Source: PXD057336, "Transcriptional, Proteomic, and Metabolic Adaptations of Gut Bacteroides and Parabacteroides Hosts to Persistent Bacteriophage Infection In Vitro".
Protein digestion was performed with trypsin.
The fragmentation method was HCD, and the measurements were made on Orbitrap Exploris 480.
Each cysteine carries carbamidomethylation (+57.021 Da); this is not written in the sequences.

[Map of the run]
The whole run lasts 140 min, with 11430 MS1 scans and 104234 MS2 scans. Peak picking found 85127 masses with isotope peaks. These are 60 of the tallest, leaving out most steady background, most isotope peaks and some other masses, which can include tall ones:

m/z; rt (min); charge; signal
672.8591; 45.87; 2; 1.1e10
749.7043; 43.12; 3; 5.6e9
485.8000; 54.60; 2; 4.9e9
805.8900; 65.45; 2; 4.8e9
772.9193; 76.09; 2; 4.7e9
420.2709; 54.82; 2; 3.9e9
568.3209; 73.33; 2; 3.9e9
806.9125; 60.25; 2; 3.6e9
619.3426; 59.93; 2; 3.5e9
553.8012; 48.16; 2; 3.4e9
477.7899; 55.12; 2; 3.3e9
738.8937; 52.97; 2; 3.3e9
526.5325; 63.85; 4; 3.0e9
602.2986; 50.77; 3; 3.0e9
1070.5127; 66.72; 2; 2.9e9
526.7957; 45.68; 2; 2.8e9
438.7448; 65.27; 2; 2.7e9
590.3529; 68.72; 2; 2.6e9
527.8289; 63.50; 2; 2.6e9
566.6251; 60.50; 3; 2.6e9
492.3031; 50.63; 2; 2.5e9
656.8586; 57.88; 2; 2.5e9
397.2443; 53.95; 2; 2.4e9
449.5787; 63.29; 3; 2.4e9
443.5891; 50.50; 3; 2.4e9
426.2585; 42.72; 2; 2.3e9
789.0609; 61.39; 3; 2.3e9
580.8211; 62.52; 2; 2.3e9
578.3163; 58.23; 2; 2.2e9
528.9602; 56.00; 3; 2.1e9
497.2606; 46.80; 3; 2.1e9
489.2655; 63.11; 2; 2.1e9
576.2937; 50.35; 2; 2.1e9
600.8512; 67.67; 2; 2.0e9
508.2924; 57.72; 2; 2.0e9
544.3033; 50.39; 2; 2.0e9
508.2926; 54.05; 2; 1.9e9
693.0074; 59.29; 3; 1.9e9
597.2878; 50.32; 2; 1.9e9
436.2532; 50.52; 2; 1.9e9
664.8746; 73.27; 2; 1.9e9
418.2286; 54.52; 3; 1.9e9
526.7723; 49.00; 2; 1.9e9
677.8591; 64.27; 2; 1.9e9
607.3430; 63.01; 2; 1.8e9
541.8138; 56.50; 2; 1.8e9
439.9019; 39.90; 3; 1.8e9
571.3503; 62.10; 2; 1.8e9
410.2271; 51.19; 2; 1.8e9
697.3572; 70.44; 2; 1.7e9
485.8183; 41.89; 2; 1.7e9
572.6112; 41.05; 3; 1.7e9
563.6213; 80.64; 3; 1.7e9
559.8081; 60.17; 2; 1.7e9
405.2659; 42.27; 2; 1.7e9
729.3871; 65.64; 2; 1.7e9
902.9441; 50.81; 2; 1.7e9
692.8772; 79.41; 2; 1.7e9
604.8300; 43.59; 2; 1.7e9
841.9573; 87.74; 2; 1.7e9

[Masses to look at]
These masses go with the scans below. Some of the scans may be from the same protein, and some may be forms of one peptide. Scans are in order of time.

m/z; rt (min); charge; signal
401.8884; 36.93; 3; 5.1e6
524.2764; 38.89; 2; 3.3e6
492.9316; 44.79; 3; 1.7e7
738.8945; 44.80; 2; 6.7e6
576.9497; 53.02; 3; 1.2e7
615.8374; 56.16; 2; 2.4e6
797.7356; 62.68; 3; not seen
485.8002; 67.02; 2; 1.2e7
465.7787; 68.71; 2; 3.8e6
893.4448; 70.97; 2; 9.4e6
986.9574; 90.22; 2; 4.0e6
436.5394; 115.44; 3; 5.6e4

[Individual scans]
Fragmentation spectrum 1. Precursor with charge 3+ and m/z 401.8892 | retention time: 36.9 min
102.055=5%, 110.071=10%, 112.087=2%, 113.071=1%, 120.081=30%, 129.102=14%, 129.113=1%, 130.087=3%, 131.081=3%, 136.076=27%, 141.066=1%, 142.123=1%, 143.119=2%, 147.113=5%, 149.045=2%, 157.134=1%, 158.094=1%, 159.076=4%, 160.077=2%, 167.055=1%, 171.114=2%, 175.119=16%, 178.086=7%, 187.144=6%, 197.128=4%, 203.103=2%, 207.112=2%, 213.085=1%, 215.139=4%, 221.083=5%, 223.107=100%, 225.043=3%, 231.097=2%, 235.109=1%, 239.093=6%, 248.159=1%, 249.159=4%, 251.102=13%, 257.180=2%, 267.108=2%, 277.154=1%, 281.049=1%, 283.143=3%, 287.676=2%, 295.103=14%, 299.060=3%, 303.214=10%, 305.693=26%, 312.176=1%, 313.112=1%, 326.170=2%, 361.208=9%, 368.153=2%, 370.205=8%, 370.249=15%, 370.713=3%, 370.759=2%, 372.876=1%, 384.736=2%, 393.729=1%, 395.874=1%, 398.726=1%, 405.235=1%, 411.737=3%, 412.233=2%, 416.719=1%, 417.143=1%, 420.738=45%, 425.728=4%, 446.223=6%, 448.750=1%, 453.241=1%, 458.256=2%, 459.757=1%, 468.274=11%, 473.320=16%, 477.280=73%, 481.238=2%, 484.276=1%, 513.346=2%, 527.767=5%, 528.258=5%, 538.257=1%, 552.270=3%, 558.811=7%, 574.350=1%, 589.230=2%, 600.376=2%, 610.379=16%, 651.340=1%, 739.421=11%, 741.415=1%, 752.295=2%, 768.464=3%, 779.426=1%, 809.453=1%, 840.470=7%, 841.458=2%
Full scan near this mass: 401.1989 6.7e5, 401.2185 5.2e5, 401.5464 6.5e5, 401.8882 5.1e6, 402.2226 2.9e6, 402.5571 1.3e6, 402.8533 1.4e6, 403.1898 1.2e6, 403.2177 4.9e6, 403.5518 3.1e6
Proposed peptides:
1. SYLTEHAVKR	confident
Source protein: Pyridine nucleotide-disulfide oxidoreductase (DWX27_07915, A0AAQ0RTG6, Bacteroides intestinalis)
What each peak is: [(223.107, "a2"), (477.280, "y8++"), (420.738, "y7++"), (136.076, "imm. Y"), (305.693, "y5++"), (610.379, "y5"), (175.119, "y1"), (473.320, "y4"), (251.102, "b2"), (739.421, "y6"), (468.274, "y8-H2O++"), (303.214, "y2"), (110.071, "imm. H"), (361.208, "y6-H2O++"), (558.811, "y9++"), (840.470, "y7"), (187.144, "int LT-CO"), (102.055, "imm. E"), (215.139, "int LT"), (197.128, "int LT-H2O"), (249.159, "int YL-CO"), (411.737, "y7-H2O++"), (231.097, "int TE"), (143.119, "int AV-CO"), (267.108, "int EH"), (112.087, "imm. R-NH3"), (203.103, "int TE-CO"), (481.238, "int LTEH"), (171.114, "int AV"), (372.876, "y9+++"), (277.154, "int YL"), (213.085, "int TE-H2O"), (158.094, "y1-NH3"), (129.113, "imm. R")]

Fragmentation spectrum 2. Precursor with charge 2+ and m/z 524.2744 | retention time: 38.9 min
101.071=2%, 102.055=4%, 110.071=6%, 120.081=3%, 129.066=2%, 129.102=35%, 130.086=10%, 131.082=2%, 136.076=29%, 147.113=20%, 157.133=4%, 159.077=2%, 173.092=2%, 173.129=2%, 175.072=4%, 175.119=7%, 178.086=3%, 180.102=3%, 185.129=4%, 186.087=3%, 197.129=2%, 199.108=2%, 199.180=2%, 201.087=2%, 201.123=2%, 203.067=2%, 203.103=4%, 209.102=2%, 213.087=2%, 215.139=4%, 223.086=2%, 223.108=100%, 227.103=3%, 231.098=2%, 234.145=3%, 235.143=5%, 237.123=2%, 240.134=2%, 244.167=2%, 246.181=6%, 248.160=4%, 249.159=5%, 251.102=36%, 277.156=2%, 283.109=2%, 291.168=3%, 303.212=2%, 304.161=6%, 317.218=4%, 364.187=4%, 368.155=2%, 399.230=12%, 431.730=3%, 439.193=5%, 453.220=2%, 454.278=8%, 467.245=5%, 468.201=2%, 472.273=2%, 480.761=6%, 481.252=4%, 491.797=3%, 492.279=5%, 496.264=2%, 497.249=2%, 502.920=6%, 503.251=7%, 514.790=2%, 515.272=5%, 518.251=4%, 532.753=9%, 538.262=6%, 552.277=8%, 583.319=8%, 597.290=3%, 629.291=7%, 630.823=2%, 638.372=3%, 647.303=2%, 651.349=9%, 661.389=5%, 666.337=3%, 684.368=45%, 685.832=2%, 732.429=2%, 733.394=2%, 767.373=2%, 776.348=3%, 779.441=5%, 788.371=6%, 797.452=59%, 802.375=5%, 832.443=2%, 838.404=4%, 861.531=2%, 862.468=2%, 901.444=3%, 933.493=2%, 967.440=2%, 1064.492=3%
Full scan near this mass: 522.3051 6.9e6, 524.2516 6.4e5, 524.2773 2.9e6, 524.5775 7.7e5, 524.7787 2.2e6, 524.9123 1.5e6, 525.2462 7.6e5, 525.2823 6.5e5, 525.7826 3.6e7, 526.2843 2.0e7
Against scan 1, this peptide measures about 156.11 Da lighter. Recurring here: that scan's b2. Shifted by that mass, divided by the ion's charge: that scan's y5 to 454.278 (y4 here), y6 to 583.319 (y5 here), y7 to 684.368 (y6 here), y8++ to 399.230 (y7++ here), y9++ to 480.761 (y8++ here).
Proposed peptides:
1. SYLTEHAVK	fairly confident
Source protein: Pyridine nucleotide-disulfide oxidoreductase (DWX27_07915, A0AAQ0RTG6, Bacteroides intestinalis)
What each peak is: [(223.108, "a2"), (797.452, "y7"), (684.368, "y6"), (251.102, "b2"), (129.102, "y1-H2O"), (136.076, "imm. Y"), (147.113, "y1"), (399.230, "y7++"), (130.086, "y1-NH3"), (583.319, "y5"), (454.278, "y4"), (480.761, "y8++"), (110.071, "imm. H"), (246.181, "y2"), (439.193, "int TEHA"), (515.272, "parent-H2O++"), (249.159, "int YL-CO"), (802.375, "b7"), (779.441, "y7-H2O"), (215.139, "int LT"), (317.218, "y3"), (203.103, "int TE-CO"), (102.055, "imm. E"), (364.187, "b3"), (901.444, "b8"), (231.098, "int TE"), (277.156, "int YL"), (197.129, "int LT-H2O"), (209.102, "int HA"), (368.155, "int TEH"), (213.087, "int TE-H2O")]

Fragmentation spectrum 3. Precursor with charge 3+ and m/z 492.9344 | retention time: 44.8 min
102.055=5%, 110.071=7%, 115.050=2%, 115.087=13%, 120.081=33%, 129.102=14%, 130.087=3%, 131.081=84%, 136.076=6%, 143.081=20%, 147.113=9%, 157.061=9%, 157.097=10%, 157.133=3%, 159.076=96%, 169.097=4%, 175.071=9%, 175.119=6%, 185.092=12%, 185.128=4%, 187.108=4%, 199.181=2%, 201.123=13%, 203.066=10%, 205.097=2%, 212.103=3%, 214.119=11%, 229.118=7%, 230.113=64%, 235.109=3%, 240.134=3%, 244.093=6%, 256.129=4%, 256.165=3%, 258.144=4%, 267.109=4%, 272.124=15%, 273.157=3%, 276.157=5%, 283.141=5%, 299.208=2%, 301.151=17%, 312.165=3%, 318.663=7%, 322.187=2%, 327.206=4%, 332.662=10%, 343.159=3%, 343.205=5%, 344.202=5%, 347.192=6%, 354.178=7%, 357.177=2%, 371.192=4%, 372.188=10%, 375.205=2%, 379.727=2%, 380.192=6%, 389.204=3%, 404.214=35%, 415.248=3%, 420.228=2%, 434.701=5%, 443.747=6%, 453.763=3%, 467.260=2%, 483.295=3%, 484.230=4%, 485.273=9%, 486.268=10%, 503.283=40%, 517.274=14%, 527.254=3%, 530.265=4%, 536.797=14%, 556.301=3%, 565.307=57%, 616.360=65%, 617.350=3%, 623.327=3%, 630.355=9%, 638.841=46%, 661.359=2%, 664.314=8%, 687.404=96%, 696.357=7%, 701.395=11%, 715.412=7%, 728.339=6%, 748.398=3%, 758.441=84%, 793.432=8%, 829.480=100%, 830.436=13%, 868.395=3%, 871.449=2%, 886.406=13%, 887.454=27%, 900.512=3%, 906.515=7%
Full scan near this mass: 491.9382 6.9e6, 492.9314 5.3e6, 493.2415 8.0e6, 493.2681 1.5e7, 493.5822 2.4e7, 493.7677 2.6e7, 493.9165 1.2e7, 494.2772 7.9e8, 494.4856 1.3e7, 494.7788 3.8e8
Proposed peptides:
1. VENEVIGIHPQNK	fairly confident
Source protein: Pyridine nucleotide-disulfide oxidoreductase (DWX27_07915, A0AAQ0RTG6, Bacteroides intestinalis)
What each peak is: [(131.081, "y2++"), (129.102, "y1-H2O"), (201.123, "a2"), (486.268, "y4"), (372.188, "y3-NH3"), (147.113, "y1"), (793.432, "y7"), (229.118, "b2"), (110.071, "imm. H"), (906.515, "y8"), (102.055, "imm. E"), (453.763, "y8++"), (130.087, "y1-NH3"), (312.165, "y5++"), (623.327, "y5"), (343.159, "b3")]
Further peaks fit a co-eluting peptide: VGDVVNVER (2+, m/z 493.77): b2 157.097, y1 175.119, b3 272.124, b4 371.192, y4 517.274, y6 715.412, y7 830.436, y8 887.454

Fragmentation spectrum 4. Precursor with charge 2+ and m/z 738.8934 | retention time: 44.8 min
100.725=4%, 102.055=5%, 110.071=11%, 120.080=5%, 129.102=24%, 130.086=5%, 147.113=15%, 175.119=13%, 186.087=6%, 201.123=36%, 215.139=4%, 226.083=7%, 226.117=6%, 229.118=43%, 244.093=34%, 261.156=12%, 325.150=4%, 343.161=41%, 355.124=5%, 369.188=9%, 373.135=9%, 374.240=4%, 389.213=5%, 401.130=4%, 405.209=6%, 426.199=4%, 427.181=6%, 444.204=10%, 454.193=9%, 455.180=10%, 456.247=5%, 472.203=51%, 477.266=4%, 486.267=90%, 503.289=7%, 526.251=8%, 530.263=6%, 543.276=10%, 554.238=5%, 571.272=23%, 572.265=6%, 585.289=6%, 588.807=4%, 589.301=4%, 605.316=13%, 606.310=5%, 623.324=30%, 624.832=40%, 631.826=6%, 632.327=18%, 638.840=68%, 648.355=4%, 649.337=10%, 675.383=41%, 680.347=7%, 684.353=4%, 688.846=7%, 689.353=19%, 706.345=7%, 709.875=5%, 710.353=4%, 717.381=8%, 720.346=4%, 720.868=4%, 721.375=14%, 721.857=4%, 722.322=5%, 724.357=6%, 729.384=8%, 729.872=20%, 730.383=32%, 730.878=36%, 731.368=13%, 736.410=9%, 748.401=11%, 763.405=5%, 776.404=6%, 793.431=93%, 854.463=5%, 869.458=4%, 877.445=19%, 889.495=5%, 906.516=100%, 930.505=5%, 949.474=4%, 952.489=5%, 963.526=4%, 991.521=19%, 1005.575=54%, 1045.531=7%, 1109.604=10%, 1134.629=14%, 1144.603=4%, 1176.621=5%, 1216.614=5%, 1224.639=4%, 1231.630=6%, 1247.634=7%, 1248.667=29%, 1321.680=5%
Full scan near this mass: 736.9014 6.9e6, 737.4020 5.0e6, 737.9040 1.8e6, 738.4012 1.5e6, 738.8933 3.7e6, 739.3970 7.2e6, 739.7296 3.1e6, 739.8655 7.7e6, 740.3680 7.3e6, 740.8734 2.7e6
The same neutral mass as scan 3, in a different charge state and at about the same time. The peaks in common include that scan's b2, b3, y1, y4, y5, y7 and y8.
Proposed peptides:
1. VENEVIGIHPQNK	confident
Source protein: Pyridine nucleotide-disulfide oxidoreductase (DWX27_07915, A0AAQ0RTG6, Bacteroides intestinalis)
What each peak is: [(906.516, "y8"), (793.431, "y7"), (486.267, "y4"), (1005.575, "y9"), (472.203, "b4"), (229.118, "b2"), (343.161, "b3"), (624.832, "y11++"), (201.123, "a2"), (244.093, "int EN"), (730.383, "parent-NH3++"), (623.324, "y5"), (1248.667, "y11"), (129.102, "y1-H2O"), (571.272, "b5"), (689.353, "y12++"), (991.521, "b9"), (147.113, "y1"), (1134.629, "y10"), (261.156, "y2"), (110.071, "imm. H"), (455.180, "b4-NH3"), (543.276, "a5"), (736.410, "y6"), (454.193, "b4-H2O"), (373.135, "int ENE"), (503.289, "y9++"), (226.083, "int EN-H2O"), (680.347, "y12-H2O++"), (1231.630, "y11-NH3"), (724.357, "b7-NH3"), (776.404, "y7-NH3"), (226.117, "int PQ"), (889.495, "y8-NH3"), (854.463, "b8"), (554.238, "b5-NH3"), (456.247, "int NEVI"), (130.086, "y1-NH3"), (355.124, "int ENE-H2O"), (102.055, "imm. E"), (389.213, "y3"), (684.353, "b6"), (325.150, "b3-H2O"), (963.526, "a9")]

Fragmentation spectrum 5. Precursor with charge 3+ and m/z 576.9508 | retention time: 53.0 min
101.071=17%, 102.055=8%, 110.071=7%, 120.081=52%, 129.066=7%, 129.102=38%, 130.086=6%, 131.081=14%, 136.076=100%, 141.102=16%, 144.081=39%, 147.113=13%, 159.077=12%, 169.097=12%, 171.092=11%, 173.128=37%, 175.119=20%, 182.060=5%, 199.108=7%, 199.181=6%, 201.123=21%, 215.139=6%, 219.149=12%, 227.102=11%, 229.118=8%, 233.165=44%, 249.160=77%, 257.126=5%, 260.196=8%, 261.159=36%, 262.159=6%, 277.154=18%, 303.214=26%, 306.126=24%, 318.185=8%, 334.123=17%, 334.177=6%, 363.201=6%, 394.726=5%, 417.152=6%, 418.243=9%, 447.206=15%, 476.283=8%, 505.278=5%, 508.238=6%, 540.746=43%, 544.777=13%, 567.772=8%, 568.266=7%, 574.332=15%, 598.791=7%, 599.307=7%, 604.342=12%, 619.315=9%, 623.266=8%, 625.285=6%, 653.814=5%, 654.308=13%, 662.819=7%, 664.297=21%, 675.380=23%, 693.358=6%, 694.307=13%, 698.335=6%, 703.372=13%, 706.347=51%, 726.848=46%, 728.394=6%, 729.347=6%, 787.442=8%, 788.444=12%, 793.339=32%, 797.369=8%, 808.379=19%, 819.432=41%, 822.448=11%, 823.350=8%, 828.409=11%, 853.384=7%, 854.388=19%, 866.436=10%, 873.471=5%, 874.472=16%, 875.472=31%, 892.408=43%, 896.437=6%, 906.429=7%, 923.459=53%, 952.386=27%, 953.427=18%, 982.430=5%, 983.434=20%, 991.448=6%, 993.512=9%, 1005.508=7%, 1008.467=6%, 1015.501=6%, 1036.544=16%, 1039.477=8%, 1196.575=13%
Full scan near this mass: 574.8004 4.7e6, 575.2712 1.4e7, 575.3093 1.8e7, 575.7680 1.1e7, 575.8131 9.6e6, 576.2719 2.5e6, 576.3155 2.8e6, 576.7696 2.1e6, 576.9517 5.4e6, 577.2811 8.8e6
Proposed peptides:
1. LYGAQCIGYEGVDKR	confident
Source protein: Pyridine nucleotide-disulfide oxidoreductase (DWX27_07915, A0AAQ0RTG6, Bacteroides intestinalis)
What each peak is: [(136.076, "imm. Y"), (249.160, "a2"), (923.459, "y8"), (726.848, "y13++"), (303.214, "y2"), (175.119, "y1"), (808.379, "y14++"), (277.154, "b2"), (101.071, "imm. Q"), (1036.544, "y9"), (574.332, "y5"), (703.372, "y6"), (1196.575, "y10"), (654.308, "y11-NH3++"), (866.436, "y7"), (418.243, "y3"), (102.055, "imm. E"), (598.791, "y10++"), (906.429, "y8-NH3"), (662.819, "y11++"), (417.152, "int GAQC"), (334.177, "b3"), (698.335, "y12++"), (1008.467, "b9-H2O"), (257.126, "int GAQ"), (653.814, "y11-H2O++")]

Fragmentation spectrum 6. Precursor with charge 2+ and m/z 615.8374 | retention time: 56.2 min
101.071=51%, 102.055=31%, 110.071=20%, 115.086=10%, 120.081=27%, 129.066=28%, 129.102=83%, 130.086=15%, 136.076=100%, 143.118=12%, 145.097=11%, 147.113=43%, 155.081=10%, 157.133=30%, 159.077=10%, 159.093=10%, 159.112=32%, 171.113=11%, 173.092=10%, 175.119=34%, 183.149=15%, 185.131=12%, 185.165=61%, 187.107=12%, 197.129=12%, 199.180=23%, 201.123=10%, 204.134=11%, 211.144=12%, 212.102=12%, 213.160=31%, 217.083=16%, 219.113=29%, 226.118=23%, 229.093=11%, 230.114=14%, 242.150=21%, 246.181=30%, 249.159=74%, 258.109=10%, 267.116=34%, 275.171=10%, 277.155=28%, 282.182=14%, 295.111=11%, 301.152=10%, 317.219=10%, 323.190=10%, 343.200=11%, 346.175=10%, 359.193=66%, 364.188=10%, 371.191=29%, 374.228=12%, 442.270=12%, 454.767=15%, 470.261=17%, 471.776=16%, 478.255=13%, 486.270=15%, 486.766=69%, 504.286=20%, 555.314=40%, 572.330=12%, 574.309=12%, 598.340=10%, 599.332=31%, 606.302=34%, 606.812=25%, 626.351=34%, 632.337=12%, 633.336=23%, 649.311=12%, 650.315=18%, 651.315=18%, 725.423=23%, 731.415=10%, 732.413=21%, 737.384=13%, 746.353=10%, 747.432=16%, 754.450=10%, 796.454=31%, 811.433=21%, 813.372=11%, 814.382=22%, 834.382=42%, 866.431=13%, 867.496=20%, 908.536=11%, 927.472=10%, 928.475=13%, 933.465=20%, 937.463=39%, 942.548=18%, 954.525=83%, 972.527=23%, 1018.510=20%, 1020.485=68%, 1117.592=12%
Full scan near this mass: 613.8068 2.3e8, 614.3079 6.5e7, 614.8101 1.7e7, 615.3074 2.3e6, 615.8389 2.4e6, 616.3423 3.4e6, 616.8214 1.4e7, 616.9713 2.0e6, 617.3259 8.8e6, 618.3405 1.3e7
Proposed peptides:
1. LYSAAVAPVPDK	confident
Source protein: Pyridine nucleotide-disulfide oxidoreductase (DWX27_07915, A0AAQ0RTG6, Bacteroides intestinalis)
What each peak is: [(136.076, "imm. Y"), (129.102, "y1-H2O"), (954.525, "y10"), (249.159, "a2"), (359.193, "y3"), (147.113, "y1"), (555.314, "y5"), (626.351, "y6"), (796.454, "y8"), (277.155, "b2"), (725.423, "y7"), (242.150, "int AAV"), (867.496, "y9"), (130.086, "y1-NH3"), (230.114, "int SAA"), (212.102, "int SAA-H2O"), (1117.592, "y11"), (346.175, "b3-H2O"), (364.188, "b3")]

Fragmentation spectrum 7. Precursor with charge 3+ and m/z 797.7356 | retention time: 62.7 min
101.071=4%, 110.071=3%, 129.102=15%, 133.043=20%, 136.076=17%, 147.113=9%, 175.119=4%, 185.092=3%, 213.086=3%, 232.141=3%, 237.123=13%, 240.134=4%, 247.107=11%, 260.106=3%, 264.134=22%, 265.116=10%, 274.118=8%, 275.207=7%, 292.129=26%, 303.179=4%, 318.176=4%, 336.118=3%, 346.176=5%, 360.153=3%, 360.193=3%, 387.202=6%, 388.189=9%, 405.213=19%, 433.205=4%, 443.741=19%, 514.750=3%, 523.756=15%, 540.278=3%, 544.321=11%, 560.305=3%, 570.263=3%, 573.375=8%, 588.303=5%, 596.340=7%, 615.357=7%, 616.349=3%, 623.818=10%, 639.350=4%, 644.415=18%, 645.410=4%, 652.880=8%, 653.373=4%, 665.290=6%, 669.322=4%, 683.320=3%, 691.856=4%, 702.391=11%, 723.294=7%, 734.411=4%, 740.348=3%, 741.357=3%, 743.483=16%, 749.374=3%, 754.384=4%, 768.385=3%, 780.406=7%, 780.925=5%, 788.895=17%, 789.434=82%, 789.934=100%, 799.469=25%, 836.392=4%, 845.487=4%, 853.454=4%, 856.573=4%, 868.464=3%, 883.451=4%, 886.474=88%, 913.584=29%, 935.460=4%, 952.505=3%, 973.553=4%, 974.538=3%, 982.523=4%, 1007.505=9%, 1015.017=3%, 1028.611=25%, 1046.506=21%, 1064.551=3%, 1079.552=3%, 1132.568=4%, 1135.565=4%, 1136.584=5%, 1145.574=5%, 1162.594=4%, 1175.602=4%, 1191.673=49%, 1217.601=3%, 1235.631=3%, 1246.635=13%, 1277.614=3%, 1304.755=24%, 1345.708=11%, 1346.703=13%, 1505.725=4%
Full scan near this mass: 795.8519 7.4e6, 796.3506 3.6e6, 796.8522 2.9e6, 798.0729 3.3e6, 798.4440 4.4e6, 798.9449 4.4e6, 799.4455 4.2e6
Proposed peptides:
1. YTVTIEKGDPAAVCPSSAGAIAGR	confident
Source protein: Pyridine nucleotide-disulfide oxidoreductase (DWX27_07915, A0AAQ0RTG6, Bacteroides intestinalis)
What each peak is: [(886.474, "y10"), (1046.506, "y11"), (133.043, "imm. C(cam)"), (443.741, "y10++"), (136.076, "imm. Y"), (523.756, "y11++"), (1346.703, "b13 isotope"), (1246.635, "b12"), (237.123, "a2"), (544.321, "y6"), (1345.708, "b13"), (247.107, "b2-H2O"), (702.391, "y8"), (265.116, "b2"), (623.818, "b12++"), (1007.505, "b9"), (615.357, "y7"), (346.176, "b3-H2O"), (588.303, "b11++"), (1145.574, "y12"), (240.134, "int PAA"), (1175.602, "b11"), (303.179, "y3"), (1505.725, "b14"), (175.119, "y1"), (514.750, "y11-H2O++"), (560.305, "b5-H2O"), (741.357, "y16-H2O++"), (232.141, "y2"), (868.464, "y10-H2O")]
Further peaks fit a co-eluting peptide: QYIYDGLVAGQIKK (2+, m/z 798.45): y1 147.113, y2 275.207, b2 292.129, b3 405.213, y5 573.375, y7 743.483, y9 913.584, y10 1028.611, y11 1191.673, y12 1304.755

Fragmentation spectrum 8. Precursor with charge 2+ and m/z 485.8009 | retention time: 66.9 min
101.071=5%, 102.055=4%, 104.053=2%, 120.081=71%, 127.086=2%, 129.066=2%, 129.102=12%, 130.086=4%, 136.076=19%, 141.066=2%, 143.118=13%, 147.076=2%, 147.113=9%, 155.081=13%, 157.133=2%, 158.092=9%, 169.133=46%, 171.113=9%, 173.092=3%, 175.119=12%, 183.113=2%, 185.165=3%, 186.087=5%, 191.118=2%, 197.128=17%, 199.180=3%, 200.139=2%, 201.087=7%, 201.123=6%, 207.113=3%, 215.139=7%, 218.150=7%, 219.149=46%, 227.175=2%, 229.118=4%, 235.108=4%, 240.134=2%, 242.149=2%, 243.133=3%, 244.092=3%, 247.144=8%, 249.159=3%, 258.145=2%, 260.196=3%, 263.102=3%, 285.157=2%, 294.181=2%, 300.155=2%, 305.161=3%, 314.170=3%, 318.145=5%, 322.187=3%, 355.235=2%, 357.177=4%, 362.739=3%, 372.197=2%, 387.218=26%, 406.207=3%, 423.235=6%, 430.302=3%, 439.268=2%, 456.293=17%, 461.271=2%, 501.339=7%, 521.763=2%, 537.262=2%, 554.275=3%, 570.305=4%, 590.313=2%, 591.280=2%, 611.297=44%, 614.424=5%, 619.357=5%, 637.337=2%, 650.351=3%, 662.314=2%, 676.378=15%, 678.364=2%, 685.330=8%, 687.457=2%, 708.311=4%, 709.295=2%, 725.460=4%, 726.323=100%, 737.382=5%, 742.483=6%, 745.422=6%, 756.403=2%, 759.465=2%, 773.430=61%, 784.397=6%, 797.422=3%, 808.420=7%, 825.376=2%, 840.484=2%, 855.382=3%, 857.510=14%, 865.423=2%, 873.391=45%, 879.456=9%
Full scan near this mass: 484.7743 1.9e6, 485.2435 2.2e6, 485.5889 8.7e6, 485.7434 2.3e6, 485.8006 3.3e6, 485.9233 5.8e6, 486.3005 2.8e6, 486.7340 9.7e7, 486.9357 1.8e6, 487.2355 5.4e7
Proposed peptides:
1. IDQIAGLIK	fairly confident
Source protein: Pyridine nucleotide-disulfide oxidoreductase (DWX27_07915, A0AAQ0RTG6, Bacteroides intestinalis)
What each peak is: [(857.510, "y8"), (129.102, "y1-H2O"), (147.113, "y1"), (501.339, "y5"), (201.123, "a2"), (742.483, "y7"), (101.071, "imm. Q"), (614.424, "y6"), (130.086, "y1-NH3"), (229.118, "b2"), (357.177, "b3"), (725.460, "y7-NH3"), (260.196, "y2"), (430.302, "y4"), (840.484, "y8-NH3")]
Further peaks fit a co-eluting peptide: VAELYAAFEKDAK (3+, m/z 485.59): b2 171.113, y2 218.150, b3 300.155, y4 461.271, y5 590.313, y6 737.382, y7 808.420, y8 879.456

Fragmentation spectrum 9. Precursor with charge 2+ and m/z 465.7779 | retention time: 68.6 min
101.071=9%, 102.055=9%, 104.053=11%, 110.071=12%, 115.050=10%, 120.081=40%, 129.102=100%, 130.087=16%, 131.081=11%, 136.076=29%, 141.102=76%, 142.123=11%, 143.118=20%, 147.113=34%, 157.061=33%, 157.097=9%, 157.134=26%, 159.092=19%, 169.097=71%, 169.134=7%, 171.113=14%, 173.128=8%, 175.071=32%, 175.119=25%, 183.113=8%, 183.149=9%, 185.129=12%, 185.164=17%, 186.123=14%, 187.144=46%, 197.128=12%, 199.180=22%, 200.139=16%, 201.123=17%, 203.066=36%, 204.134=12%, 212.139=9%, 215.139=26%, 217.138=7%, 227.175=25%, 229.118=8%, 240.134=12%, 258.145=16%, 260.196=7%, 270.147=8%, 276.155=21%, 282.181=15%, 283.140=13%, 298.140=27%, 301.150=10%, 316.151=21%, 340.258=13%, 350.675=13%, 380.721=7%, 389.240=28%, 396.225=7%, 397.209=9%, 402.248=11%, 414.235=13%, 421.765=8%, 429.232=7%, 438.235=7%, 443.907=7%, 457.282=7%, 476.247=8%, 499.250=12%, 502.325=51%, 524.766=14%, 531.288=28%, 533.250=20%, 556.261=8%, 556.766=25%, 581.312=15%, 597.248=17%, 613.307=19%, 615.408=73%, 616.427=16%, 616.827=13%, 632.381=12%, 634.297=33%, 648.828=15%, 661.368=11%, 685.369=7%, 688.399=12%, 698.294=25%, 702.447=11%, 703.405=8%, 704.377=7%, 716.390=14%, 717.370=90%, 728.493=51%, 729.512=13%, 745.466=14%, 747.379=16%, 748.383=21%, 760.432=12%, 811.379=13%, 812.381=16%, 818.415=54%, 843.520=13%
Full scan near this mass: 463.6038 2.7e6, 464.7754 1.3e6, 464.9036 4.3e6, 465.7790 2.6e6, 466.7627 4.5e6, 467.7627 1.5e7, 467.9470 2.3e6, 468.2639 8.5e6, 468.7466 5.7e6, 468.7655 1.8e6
Proposed peptides:
1. SDILLLEK	confident
Source protein: Pyridine nucleotide-disulfide oxidoreductase (DWX27_07915, A0AAQ0RTG6, Bacteroides intestinalis)
What each peak is: [(129.102, "y1-H2O"), (615.408, "y5"), (728.493, "y6"), (502.325, "y4"), (203.066, "b2"), (147.113, "y1"), (175.071, "a2"), (389.240, "y3"), (298.140, "b3-H2O"), (316.151, "b3"), (276.155, "y2"), (258.145, "y2-H2O"), (130.087, "y1-NH3"), (340.258, "int ILL"), (843.520, "y7"), (102.055, "imm. E"), (429.232, "b4")]

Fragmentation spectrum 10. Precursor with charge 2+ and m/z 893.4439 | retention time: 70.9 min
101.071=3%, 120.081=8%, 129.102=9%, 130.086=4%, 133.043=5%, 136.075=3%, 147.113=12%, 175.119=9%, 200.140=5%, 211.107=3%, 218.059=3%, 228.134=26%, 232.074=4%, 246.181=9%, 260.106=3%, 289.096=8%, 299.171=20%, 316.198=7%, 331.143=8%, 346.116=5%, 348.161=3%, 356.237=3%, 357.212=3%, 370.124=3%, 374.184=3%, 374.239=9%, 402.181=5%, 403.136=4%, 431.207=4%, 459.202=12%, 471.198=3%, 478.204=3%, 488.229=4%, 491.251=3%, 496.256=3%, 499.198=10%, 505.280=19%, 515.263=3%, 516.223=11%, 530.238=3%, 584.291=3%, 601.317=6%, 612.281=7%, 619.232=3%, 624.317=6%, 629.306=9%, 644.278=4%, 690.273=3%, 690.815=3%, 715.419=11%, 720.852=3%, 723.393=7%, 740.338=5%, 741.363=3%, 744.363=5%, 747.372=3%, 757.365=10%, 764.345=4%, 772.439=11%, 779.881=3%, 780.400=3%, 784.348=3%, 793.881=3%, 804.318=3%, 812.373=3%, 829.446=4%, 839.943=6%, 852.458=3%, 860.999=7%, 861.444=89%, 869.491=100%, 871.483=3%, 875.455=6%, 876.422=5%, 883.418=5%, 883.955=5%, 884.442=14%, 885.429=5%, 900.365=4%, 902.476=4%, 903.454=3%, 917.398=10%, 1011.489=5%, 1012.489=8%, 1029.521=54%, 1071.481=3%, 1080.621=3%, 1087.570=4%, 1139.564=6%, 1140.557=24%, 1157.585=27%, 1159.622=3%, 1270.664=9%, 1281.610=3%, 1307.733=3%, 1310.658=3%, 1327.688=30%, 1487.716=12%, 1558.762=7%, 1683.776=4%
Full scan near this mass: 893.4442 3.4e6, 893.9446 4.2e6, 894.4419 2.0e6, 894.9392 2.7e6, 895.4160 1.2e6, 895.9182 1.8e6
Proposed peptides:
1. INACGLQCPGPIMQVK	confident
Source protein: Pyridine nucleotide-disulfide oxidoreductase (DWX27_07915, A0AAQ0RTG6, Bacteroides intestinalis)
What each peak is: [(869.491, "y8"), (1029.521, "y9"), (1327.688, "y12"), (1157.585, "y10"), (228.134, "b2"), (1140.557, "y10-NH3"), (299.171, "b3"), (505.280, "y4"), (884.442, "parent-H2O++"), (1487.716, "y13"), (147.113, "y1"), (459.202, "b4"), (715.419, "y6"), (516.223, "b5"), (772.439, "y7"), (499.198, "b5-NH3"), (757.365, "b7"), (917.398, "b8"), (246.181, "y2"), (1270.664, "y11"), (129.102, "y1-H2O"), (629.306, "b6"), (374.239, "y3"), (289.096, "int QC"), (1012.489, "y9-NH3"), (331.143, "int CGL"), (612.281, "b6-NH3"), (1558.762, "y14"), (624.317, "int PGPIMQ"), (402.181, "int LQC"), (133.043, "imm. C(cam)"), (744.363, "y13++"), (346.116, "int NAC"), (200.140, "a2"), (740.338, "b7-NH3"), (130.086, "y1-NH3"), (232.074, "int AC"), (488.229, "a5"), (431.207, "a4"), (900.365, "b8-NH3"), (779.881, "y14++"), (1281.610, "b12"), (101.071, "imm. Q"), (357.212, "y3-NH3"), (852.458, "y8-NH3"), (211.107, "b2-NH3"), (515.263, "y9++"), (260.106, "int MQ"), (1310.658, "y12-NH3"), (218.059, "int CG"), (496.256, "int PGPIM")]

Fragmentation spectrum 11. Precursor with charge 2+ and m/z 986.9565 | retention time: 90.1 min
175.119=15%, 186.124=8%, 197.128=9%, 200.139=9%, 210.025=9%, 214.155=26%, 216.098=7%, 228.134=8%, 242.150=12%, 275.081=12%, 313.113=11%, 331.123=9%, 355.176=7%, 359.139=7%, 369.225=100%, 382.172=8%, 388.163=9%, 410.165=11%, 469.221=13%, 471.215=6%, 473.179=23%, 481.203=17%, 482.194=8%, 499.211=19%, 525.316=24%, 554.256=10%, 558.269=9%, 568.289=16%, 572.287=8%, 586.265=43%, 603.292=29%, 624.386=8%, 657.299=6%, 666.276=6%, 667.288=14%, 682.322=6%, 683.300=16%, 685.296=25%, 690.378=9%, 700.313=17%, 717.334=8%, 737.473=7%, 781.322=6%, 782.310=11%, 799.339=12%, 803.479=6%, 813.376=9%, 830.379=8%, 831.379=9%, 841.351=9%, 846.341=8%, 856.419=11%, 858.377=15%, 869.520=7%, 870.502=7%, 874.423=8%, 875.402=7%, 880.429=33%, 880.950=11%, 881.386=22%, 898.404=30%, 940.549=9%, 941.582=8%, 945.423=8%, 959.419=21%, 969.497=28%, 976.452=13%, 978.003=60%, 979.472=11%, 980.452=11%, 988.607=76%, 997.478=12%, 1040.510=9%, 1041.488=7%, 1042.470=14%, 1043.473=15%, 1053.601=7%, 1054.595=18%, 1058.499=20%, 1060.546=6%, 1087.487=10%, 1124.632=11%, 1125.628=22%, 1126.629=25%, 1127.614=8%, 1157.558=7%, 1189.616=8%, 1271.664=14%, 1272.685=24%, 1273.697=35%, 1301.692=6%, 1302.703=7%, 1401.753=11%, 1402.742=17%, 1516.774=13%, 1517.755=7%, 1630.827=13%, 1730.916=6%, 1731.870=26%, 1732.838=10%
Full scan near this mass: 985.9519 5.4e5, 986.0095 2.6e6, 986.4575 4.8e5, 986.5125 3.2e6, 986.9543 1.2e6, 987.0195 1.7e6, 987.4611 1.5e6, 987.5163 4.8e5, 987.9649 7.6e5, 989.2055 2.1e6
Proposed peptides: no confident match

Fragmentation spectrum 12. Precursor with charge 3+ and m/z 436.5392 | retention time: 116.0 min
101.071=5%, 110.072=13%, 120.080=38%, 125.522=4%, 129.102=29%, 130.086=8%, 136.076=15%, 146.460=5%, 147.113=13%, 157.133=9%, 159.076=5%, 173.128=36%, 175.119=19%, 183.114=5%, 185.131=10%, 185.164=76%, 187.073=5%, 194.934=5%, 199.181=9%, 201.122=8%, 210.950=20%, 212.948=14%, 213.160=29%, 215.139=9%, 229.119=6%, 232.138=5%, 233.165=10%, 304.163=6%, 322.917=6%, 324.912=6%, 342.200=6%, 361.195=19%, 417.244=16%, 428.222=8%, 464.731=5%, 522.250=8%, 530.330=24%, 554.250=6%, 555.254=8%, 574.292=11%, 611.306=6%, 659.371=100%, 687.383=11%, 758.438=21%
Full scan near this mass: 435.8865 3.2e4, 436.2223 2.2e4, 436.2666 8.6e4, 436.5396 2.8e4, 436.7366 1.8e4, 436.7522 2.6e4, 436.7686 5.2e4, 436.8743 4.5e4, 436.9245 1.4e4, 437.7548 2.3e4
Proposed peptides: unknown
Several fragments fit a peptide of similar m/z: LVEIIER (2+, m/z 436.27): y1 175.119, b2 213.160, y2 304.163, b3 342.200, y3 417.244, y4 530.330, y5 659.371, y6 758.438

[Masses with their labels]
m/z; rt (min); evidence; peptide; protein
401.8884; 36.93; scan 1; SYLTEHAVKR; Pyridine nucleotide-disulfide oxidoreductase (A0AAQ0RTG6)
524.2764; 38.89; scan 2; SYLTEHAVK; Pyridine nucleotide-disulfide oxidoreductase (A0AAQ0RTG6)
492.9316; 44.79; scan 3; VENEVIGIHPQNK; Pyridine nucleotide-disulfide oxidoreductase (A0AAQ0RTG6)
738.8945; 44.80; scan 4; VENEVIGIHPQNK; Pyridine nucleotide-disulfide oxidoreductase (A0AAQ0RTG6)
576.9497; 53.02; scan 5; LYGAQCIGYEGVDKR; Pyridine nucleotide-disulfide oxidoreductase (A0AAQ0RTG6)
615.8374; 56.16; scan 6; LYSAAVAPVPDK; Pyridine nucleotide-disulfide oxidoreductase (A0AAQ0RTG6)
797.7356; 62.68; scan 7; YTVTIEKGDPAAVCPSSAGAIAGR; Pyridine nucleotide-disulfide oxidoreductase (A0AAQ0RTG6)
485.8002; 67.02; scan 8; IDQIAGLIK; Pyridine nucleotide-disulfide oxidoreductase (A0AAQ0RTG6)
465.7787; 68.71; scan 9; SDILLLEK; Pyridine nucleotide-disulfide oxidoreductase (A0AAQ0RTG6)
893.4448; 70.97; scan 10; INACGLQCPGPIMQVK; Pyridine nucleotide-disulfide oxidoreductase (A0AAQ0RTG6)
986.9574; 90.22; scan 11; unknown; -
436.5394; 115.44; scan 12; unknown; -

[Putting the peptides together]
- Scans 1, 2, 3, 4, 5, 6, 7, 8, 9 and 10: 9 peptides of Pyridine nucleotide-disulfide oxidoreductase (DWX27_07915, A0AAQ0RTG6, Bacteroides intestinalis). These scans cover residues 26-33, 76-88, 142-151, 388-411, 541-552, 574-589 and 635-658 of its 812 residues.